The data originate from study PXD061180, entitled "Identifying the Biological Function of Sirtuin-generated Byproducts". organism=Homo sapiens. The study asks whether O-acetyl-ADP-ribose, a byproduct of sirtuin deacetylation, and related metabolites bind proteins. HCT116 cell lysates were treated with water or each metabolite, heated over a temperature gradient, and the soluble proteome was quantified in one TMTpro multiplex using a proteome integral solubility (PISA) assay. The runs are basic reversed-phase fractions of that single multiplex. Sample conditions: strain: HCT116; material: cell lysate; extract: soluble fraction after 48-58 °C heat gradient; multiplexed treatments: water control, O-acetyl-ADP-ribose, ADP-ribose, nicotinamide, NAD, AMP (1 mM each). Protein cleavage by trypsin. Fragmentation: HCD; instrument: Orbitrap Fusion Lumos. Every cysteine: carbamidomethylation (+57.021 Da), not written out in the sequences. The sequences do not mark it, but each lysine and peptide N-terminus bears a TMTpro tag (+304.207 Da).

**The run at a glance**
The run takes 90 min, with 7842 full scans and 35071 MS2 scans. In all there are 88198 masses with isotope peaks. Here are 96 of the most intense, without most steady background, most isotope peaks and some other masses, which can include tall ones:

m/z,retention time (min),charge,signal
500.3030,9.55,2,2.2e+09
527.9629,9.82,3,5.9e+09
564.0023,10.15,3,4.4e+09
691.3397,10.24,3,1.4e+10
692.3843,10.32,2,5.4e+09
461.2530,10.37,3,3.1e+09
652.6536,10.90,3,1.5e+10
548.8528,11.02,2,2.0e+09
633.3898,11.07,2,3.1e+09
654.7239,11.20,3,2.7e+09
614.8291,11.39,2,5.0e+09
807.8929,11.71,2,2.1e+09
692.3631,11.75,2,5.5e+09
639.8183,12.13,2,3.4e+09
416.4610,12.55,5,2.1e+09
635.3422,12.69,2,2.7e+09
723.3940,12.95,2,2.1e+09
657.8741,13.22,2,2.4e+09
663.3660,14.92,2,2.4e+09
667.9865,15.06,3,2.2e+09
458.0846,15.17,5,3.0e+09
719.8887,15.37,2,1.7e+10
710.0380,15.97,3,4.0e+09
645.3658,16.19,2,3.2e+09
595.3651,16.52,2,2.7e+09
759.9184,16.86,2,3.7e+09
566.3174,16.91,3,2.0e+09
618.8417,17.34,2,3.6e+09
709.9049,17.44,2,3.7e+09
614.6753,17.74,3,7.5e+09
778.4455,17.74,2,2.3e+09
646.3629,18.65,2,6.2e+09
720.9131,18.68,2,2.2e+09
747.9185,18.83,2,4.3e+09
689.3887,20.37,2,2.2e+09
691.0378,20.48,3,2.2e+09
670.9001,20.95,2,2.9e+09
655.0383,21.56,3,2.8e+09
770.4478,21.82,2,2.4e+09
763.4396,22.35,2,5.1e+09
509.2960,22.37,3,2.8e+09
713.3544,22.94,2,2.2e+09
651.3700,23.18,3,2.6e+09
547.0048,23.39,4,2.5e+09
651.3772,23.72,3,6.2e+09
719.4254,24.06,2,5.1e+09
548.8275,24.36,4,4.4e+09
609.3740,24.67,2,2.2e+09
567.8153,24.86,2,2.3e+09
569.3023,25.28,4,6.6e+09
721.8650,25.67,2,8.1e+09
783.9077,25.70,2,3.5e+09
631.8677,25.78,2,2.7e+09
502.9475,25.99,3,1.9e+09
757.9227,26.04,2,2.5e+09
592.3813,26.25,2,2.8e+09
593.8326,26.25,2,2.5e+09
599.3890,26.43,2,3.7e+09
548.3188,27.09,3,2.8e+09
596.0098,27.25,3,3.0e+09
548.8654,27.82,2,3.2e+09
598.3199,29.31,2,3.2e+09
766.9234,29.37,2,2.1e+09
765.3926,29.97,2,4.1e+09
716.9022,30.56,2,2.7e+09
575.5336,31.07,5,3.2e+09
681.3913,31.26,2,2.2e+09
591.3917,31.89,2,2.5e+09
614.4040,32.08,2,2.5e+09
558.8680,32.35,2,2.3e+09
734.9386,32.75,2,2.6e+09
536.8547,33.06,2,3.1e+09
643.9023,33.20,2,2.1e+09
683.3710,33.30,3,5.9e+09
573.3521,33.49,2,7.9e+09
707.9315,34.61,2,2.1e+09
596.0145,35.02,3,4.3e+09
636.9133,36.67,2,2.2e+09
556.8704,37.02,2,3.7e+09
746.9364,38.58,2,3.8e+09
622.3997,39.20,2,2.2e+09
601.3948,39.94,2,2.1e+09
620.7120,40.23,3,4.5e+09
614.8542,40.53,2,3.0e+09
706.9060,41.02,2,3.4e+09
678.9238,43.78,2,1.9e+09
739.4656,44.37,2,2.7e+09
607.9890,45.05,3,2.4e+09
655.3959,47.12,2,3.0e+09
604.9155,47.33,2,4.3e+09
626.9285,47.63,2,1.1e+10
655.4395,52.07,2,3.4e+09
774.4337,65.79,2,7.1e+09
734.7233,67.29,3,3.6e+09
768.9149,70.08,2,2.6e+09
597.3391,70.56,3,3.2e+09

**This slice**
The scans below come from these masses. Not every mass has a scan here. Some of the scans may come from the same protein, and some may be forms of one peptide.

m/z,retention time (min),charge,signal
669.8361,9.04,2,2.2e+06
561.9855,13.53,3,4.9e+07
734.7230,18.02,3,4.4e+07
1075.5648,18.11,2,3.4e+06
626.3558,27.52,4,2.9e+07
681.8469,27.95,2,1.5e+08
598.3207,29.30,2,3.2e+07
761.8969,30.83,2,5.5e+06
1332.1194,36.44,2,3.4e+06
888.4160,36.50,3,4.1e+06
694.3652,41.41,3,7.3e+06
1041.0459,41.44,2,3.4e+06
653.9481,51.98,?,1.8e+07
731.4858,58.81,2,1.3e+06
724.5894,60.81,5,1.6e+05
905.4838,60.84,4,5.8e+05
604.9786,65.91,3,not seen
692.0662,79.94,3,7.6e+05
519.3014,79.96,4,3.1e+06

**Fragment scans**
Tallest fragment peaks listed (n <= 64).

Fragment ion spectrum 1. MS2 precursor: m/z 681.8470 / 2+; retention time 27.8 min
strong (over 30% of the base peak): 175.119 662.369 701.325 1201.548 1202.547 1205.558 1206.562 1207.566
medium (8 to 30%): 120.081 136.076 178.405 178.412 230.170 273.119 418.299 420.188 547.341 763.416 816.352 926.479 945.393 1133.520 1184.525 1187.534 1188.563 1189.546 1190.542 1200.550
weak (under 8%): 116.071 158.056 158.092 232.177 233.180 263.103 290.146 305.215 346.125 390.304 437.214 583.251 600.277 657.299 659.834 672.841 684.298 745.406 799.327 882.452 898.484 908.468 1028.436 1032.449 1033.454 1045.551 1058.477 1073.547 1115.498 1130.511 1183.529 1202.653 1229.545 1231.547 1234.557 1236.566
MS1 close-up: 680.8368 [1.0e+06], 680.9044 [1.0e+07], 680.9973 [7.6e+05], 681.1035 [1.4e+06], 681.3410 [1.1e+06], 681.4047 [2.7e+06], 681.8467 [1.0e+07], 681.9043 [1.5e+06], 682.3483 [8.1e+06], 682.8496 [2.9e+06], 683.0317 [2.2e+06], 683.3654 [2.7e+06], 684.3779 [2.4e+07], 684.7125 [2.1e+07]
Interpreted peaks:
immonium F 120.081
immonium Y 136.076
y1-NH3+ 158.092
y1+ 175.119
int(FD) 263.103
y2-NH3+ 273.119
y2+ 290.146
intact tag 305.215
int(EDT) 346.125
a1+ 390.304
b1+ 418.299
y3-NH3+ 420.188
y3+ 437.214
b2+ 547.341
y4-NH3+ 583.251
y4+ 600.277
b3+ 662.369
prec-H2O++ 672.841
y5-NH3+ 684.298
y5+ 701.325
b4-H2O+ 745.406
b4+ 763.416
y6-NH3+ 799.327
y6+ 816.352
a5+ 898.484
b5-H2O+ 908.468
b5+ 926.479
y7+ 945.393
a6+ 1045.551
b6+ 1073.547
b7+ 1188.563
Proposed sequence: LEDTYFDR
Confidence: very high, 99%
Protein: Hydroxymethylglutaryl-CoA synthase, cytoplasmic (HMGCS1, Q01581)

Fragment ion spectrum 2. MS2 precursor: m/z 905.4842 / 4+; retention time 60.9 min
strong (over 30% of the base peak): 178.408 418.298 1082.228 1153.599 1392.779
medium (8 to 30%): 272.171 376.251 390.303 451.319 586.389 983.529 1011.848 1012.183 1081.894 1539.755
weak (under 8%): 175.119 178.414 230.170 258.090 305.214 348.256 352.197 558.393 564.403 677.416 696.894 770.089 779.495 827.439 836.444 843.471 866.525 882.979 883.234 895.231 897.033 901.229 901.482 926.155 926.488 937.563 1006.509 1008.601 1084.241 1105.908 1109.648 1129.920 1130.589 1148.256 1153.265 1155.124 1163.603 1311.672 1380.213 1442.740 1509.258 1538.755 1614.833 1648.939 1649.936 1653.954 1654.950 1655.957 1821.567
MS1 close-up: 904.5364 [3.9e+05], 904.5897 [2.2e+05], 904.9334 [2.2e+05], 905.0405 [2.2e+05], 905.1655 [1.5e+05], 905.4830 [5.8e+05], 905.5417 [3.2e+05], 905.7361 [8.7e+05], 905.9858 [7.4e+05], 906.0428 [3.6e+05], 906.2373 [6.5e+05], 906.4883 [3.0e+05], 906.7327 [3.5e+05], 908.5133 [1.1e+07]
Interpreted peaks:
y1+ 175.119
y2+ 272.171
intact tag 305.214
a1+ 348.256
y3-NH3+ 352.197
b1+ 376.251
a3+ 558.393
b3+ 586.389
y20+++ 770.089
b12++ 827.439
y7+ 836.444
b5+ 843.471
prec-NH3++++ 901.229
prec-NH3++++ isotope 901.482
y24+++ 926.155
y16-NH3++ 926.488
y17++ 983.529
y26+++ 1011.848
y26+++ isotope 1012.183
y28+++ 1081.894
y28+++ isotope 1082.228
b26+++ 1084.241
b9+ 1311.672
y24-NH3++ 1380.213
y12-NH3+ 1442.740
Proposed sequence: APLPCPQQDVSRPPQALPCPLRPLPCPPR
Confidence: high, 90%
Protein: SUMO-interacting motif-containing protein 1 (SIMC1, Q8NDZ2)

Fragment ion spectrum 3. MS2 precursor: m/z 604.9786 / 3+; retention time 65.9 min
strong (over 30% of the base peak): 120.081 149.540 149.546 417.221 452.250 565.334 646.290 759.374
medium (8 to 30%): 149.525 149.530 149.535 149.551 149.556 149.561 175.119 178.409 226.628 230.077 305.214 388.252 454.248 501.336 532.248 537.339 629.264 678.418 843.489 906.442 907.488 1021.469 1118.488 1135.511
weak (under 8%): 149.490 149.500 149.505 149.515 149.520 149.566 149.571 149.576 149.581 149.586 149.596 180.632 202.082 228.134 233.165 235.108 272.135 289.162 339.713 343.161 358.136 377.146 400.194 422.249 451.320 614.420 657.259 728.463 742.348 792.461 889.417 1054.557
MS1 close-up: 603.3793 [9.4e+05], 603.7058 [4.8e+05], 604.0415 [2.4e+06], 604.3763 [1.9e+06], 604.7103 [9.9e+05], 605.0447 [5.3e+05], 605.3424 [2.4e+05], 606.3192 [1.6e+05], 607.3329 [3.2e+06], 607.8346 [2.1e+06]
Interpreted peaks:
immonium F 120.081
y1+ 175.119
int(ND-CO) 202.082
int(LN) 228.134
int(ND) 230.077
y2-NH3+ 272.135
y2+ 289.162
intact tag 305.214
int(LND) 343.161
int(NDQ) 358.136
int(NDF) 377.146
y3-NH3+ 400.194
y3+ 417.221
b1+ 452.250
b2-CH4SO+ 501.336
y4+ 532.248
a2+ 537.339
b2+ 565.334
b3-CH4SO+ 614.420
y5-NH3+ 629.264
y5+ 646.290
b3+ 678.418
b4-CH4SO+ 728.463
y6-NH3+ 742.348
y6+ 759.374
b4+ 792.461
b5-CH4SO+ 843.489
y7-NH3+ 889.417
y7+ 906.442
b5+ 907.488
y8+ 1021.469
b6+ 1054.557
y9-NH3+ 1118.488
y9+ 1135.511
Proposed sequence: M(ox)LLNDFLNDQNR
Confidence: very high, 99%
Protein: Hydroxymethylglutaryl-CoA synthase, cytoplasmic (HMGCS1, Q01581)

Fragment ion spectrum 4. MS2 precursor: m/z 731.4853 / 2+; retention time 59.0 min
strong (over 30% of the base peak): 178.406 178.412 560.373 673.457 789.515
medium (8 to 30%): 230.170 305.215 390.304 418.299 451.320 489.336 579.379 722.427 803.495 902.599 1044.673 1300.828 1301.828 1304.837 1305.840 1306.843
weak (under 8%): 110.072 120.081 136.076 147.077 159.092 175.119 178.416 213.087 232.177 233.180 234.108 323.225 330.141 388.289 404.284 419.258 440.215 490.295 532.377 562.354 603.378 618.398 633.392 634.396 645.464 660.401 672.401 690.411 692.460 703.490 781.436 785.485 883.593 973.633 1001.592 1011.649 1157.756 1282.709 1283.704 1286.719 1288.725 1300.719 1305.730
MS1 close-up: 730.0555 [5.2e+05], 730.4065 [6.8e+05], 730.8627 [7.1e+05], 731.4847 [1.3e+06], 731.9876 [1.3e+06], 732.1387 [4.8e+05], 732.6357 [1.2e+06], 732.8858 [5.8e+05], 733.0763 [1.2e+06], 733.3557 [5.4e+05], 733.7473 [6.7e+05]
Interpreted peaks:
intact tag 305.215
a1+ 390.304
b1+ 418.299
y1+ 451.320
b2+ 489.336
a3+ 532.377
b3+ 560.373
y2-NH3+ 562.354
y2+ 579.379
a4+ 645.464
b4+ 673.457
y3+ 692.460
y4+ 789.515
b6+ 883.593
y5+ 902.599
y6+ 973.633
b7+ 1011.649
y7+ 1044.673
Proposed sequence: LAAIPLQK
Confidence: very high, 99%
Protein: Grainyhead-like protein 2 homolog (GRHL2, Q6ISB3)

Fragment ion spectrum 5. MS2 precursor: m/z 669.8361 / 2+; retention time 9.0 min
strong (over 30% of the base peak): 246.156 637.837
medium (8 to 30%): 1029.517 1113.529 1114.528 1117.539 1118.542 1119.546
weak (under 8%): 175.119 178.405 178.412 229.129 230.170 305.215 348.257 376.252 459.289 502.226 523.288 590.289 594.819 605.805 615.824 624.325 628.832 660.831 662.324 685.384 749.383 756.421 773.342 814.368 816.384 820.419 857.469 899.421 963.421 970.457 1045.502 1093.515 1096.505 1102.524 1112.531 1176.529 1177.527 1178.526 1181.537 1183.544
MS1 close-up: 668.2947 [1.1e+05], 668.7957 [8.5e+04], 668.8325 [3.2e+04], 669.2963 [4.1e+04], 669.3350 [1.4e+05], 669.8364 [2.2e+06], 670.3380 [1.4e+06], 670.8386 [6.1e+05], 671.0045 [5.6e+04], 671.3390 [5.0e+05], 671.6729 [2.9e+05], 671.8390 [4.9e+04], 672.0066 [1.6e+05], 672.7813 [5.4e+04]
Interpreted peaks:
y1+ 175.119
y2-NH3+ 229.129
y2+ 246.156
intact tag 305.215
a1+ 348.257
b1+ 376.252
b2-CH4SO+ 459.289
y5-NH3+ 502.226
b2+ 523.288
y6+ 590.289
prec-CH4SO++ 637.837
prec-H2O++ 660.831
b4-CH4SO+ 685.384
b4+ 749.383
b5-CH4SO+ 756.421
y8+ 816.384
b5+ 820.419
b6-CH4SO+ 857.469
y9-CH4SO+ 899.421
y9+ 963.421
b8-CH4SO+ 1029.517
b8+ 1093.515
Proposed sequence: AM(ox)PEATGDAR
Confidence: very high, 99%
Protein: Probable cysteine--tRNA ligase, mitochondrial (CARS2, Q9HA77)

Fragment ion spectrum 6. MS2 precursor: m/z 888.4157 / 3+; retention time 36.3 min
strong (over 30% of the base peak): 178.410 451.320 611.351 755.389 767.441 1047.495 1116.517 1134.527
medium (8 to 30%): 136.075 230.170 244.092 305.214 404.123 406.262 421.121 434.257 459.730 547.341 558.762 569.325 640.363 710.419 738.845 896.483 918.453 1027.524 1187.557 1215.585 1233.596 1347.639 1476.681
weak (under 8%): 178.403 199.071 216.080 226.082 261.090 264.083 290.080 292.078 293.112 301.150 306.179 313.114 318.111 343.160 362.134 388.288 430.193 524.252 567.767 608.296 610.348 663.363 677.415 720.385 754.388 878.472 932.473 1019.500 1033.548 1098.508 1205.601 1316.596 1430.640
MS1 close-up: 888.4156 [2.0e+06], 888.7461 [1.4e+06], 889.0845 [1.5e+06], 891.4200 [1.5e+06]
Interpreted peaks:
immonium Y 136.075
int(NE-H2O) 226.082
int(NE) 244.092
int(ME) 261.090
int(CM-CO) 264.083
int(EC) 290.080
int(CM) 292.078
int(YE) 293.112
int(SVN) 301.150
intact tag 305.214
y2++ 306.179
int(MEG) 318.111
int(VNE) 343.160
int(NEC) 404.123
b1+ 406.262
int(ECM) 421.121
int(ESVN) 430.193
y1+ 451.320
b2+ 569.325
y2+ 611.351
b3+ 640.363
y3+ 710.419
b4+ 755.389
y4+ 767.441
y5-H2O+ 878.472
y5+ 896.483
b5+ 918.453
a6+ 1019.500
y6+ 1027.524
b6+ 1047.495
b7-H2O+ 1116.517
b7+ 1134.527
y7+ 1187.557
a8+ 1205.601
b8-H2O+ 1215.585
b8+ 1233.596
y8+ 1316.596
b9+ 1347.639
y9+ 1430.640
b10+ 1476.681
Proposed sequence: TYADYESVNECMEGVCK
Confidence: very high, 99%
Protein: Enhancer of rudimentary homolog (ERH, P84090)

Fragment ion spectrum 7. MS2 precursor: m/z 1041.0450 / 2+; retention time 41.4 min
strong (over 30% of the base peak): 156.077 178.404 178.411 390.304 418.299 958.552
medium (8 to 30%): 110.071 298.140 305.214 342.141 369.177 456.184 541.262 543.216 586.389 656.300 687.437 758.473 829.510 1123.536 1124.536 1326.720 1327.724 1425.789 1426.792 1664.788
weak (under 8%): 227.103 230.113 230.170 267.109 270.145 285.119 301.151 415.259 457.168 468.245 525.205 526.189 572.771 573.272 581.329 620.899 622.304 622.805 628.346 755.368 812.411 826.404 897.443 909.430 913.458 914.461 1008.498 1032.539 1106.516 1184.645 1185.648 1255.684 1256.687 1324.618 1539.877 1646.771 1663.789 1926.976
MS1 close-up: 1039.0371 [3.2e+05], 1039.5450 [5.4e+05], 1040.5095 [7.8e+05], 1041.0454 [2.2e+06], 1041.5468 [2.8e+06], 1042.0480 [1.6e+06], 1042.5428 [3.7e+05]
Interpreted peaks:
immonium H 110.071
y1+ 156.077
int(EP) 227.103
y2-H2O+ 267.109
int(PAT) 270.145
y2+ 285.119
int(AEP) 298.140
intact tag 305.214
y3+ 342.141
int(AAEP) 369.177
a1+ 390.304
b1+ 418.299
y4+ 456.184
int(PEAAV) 468.245
y5-H2O+ 525.205
y5-NH3+ 526.189
int(PATAAE) 541.262
y5+ 543.216
int(PEAAVI) 581.329
b3+ 586.389
y6+ 656.300
b4+ 687.437
y7+ 755.368
b5+ 758.473
y8+ 826.404
b6+ 829.510
y9+ 897.443
b7+ 958.552
prec-NH3++ 1032.539
y11-NH3+ 1106.516
y11+ 1123.536
b9+ 1184.645
b9+ isotope 1185.648
b10+ 1255.684
b10+ isotope 1256.687
b11+ 1326.720
b11+ isotope 1327.724
b12+ 1425.789
b12+ isotope 1426.792
y17-NH3+ 1646.771
y17+ 1663.789
Proposed sequence: LPATAAEPEAAVISNGEH
Confidence: very high, 99%
Protein: Hydroxymethylglutaryl-CoA synthase, cytoplasmic (HMGCS1, Q01581)

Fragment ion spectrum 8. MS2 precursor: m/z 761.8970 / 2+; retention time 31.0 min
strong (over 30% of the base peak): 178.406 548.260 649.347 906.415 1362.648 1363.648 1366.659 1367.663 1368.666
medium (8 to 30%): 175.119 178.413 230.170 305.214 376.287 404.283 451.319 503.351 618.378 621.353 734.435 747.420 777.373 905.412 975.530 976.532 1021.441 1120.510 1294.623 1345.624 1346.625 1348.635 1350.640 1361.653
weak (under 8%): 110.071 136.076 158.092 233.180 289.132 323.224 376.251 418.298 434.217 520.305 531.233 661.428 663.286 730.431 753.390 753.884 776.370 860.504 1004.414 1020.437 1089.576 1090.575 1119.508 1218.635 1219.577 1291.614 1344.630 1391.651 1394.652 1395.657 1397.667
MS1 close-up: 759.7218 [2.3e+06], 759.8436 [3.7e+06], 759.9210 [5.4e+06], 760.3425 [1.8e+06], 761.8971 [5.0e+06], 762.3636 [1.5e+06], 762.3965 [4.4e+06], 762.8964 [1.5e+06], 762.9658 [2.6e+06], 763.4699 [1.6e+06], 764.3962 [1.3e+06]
Interpreted peaks:
y1-NH3+ 158.092
y1+ 175.119
y2-NH3+ 289.132
intact tag 305.214
a1+ 376.287
b1+ 404.283
y3+ 434.217
b2+ 503.351
y4-NH3+ 531.233
y4+ 548.260
b3+ 618.378
y5+ 663.286
b4+ 747.420
y6+ 776.370
b5+ 860.504
y7+ 905.412
b6+ 975.530
y8+ 1020.437
b7+ 1089.576
y9+ 1119.508
Proposed sequence: VVDELDNQMR
Confidence: very high, 99%
Protein: Adenylate kinase isoenzyme 6 (AK6, Q9Y3D8)

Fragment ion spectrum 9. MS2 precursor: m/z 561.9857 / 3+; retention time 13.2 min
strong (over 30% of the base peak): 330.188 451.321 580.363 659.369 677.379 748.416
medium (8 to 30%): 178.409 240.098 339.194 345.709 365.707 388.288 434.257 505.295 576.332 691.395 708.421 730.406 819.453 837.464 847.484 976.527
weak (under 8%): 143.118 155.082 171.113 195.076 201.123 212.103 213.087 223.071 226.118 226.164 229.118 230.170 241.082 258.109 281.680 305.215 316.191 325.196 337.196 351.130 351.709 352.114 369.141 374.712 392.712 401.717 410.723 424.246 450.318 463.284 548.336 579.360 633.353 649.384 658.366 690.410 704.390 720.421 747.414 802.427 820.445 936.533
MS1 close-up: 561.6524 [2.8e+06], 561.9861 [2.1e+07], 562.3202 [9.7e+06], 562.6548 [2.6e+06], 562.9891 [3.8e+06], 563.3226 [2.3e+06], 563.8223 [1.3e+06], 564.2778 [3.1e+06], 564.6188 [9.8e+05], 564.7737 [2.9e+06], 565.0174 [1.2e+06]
Interpreted peaks:
int(AV-CO) 143.118
int(AV) 171.113
int(VE-CO) 201.123
y1++ 226.164
int(VE) 229.118
int(EQ-H2O) 240.098
int(EQ) 258.109
y2-H2O++ 281.680
intact tag 305.215
y3-H2O++ 345.709
y4-NH3++ 410.723
b1+ 434.257
y1+ 451.321
b2+ 505.295
a3+ 548.336
b3+ 576.332
y2+ 580.363
a4+ 649.384
b4-H2O+ 659.369
b4+ 677.379
y3-H2O+ 690.410
y3-NH3+ 691.395
y3+ 708.421
a5+ 720.421
b5-H2O+ 730.406
b5+ 748.416
y4-H2O+ 819.453
y4-NH3+ 820.445
y4+ 837.464
b6+ 847.484
y5+ 936.533
b7+ 976.527
Proposed sequence: EAATAVEQEK
Confidence: very high, 99%
Protein: BAG family molecular chaperone regulator 2 (BAG2, O95816)

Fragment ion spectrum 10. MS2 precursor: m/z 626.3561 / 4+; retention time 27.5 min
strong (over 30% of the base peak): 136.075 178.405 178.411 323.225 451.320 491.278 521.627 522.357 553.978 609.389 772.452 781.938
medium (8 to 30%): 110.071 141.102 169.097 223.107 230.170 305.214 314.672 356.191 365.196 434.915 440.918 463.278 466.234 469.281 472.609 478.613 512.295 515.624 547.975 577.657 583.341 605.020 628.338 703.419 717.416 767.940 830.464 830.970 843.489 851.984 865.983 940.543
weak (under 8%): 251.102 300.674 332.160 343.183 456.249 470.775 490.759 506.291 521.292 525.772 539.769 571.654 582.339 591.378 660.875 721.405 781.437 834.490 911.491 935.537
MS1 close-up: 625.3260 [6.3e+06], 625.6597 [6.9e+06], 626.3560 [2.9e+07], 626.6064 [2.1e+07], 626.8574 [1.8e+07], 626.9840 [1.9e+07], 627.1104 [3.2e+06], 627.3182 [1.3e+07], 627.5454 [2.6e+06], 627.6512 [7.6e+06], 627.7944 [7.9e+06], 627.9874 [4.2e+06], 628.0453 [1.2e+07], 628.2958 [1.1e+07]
Interpreted peaks: no assignments
Proposed sequence: unassigned

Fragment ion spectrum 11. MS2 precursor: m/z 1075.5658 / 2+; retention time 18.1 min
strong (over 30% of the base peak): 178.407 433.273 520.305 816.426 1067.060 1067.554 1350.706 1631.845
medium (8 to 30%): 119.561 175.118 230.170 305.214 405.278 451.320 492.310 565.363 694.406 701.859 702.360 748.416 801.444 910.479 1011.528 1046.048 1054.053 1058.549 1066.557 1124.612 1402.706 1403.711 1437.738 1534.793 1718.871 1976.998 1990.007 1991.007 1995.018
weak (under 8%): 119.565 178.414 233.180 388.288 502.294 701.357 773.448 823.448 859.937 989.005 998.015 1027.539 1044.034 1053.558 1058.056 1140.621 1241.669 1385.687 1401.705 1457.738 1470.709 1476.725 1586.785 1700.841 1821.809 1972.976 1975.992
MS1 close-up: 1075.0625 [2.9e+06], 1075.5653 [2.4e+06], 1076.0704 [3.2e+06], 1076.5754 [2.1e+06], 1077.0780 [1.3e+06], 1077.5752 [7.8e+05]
Interpreted peaks:
y1+ 175.118
intact tag 305.214
a1+ 405.278
b1+ 433.273
y12++ 701.357
y12++ isotope 701.859
y12++ 2nd isotope 702.360
b4+ 748.416
y12+ 1401.705
y12+ isotope 1402.706
y12+ 2nd isotope 1403.711
Proposed sequence: QISDGEREELNLTANR via the M+1 peak
Confidence: low, 55%
Not ruled out: something else, low, 45%
Protein: BAG family molecular chaperone regulator 2 (BAG2, O95816), if the peptide is right

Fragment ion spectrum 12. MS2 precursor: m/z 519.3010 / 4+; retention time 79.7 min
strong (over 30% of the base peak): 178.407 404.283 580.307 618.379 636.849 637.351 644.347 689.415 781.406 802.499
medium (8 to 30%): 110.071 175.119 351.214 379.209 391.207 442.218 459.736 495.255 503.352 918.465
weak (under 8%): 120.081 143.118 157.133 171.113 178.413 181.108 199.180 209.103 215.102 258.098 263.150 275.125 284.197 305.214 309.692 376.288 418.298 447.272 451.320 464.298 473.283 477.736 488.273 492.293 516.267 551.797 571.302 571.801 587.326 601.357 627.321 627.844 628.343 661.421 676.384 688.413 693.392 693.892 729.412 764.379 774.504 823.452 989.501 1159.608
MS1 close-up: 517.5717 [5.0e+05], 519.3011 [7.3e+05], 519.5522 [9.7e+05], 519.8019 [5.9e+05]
Interpreted peaks:
immonium H 110.071
int(LG-CO) 143.118
int(LG) 171.113
y1+ 175.119
int(AH-CO) 181.108
int(AH) 209.103
int(VD) 215.102
int(HH) 275.125
int(ILG) 284.197
intact tag 305.214
a1+ 376.288
int(GLAH) 379.209
y7++ 391.207
b1+ 404.283
y8++ 459.736
y4+ 473.283
y9++ 495.255
b2+ 503.352
y10++ 551.797
y11++ 580.307
y5+ 587.326
b3+ 618.379
y6-NH3+ 627.321
y12++ 636.849
y12++ isotope 637.351
y6+ 644.347
a4+ 661.421
b4+ 689.415
y13++ 693.392
y13++ isotope 693.892
y7-NH3+ 764.379
a5+ 774.504
y7+ 781.406
b5+ 802.499
y8+ 918.465
y9+ 989.501
y11+ 1159.608
Proposed sequence: VVDAILGLAHHGNGQLR
Confidence: very high, 99%
Protein: Probable cysteine--tRNA ligase, mitochondrial (CARS2, Q9HA77)

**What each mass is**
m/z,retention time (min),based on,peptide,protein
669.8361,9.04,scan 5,AM(ox)PEATGDAR,CARS2
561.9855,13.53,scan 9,EAATAVEQEK,BAG2
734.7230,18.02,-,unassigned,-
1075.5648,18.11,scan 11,QISDGEREELNLTANR via the M+1 peak (uncertain),"BAG2, if the peptide is right"
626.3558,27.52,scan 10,unassigned,-
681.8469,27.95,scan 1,LEDTYFDR,HMGCS1
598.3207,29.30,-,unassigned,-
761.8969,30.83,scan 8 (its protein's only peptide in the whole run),VVDELDNQMR,AK6 (rests on one peptide)
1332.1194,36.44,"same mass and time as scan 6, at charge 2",TYADYESVNECMEGVCK,ERH
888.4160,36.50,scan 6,TYADYESVNECMEGVCK,ERH
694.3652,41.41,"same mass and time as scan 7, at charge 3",LPATAAEPEAAVISNGEH,HMGCS1
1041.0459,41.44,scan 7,LPATAAEPEAAVISNGEH,HMGCS1
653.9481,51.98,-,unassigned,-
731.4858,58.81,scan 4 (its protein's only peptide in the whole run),LAAIPLQK,GRHL2 (rests on one peptide)
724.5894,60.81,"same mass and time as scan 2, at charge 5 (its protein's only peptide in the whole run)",APLPCPQQDVSRPPQALPCPLRPLPCPPR,SIMC1 (rests on one peptide)
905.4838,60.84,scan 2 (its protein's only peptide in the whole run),APLPCPQQDVSRPPQALPCPLRPLPCPPR,SIMC1 (rests on one peptide)
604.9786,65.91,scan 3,M(ox)LLNDFLNDQNR,HMGCS1
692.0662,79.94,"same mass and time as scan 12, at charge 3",VVDAILGLAHHGNGQLR,CARS2
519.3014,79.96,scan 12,VVDAILGLAHHGNGQLR,CARS2

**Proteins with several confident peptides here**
- Scans 1, 3 and 7: 3 peptides of Hydroxymethylglutaryl-CoA synthase, cytoplasmic (HMGCS1, Q01581). These scans cover residues 278-289, 306-313 and 503-520 of its 520 residues.
- Scans 5 and 12: 2 peptides of Probable cysteine--tRNA ligase, mitochondrial (CARS2, Q9HA77). These scans cover residues 419-435 and 503-512 of its 564 residues.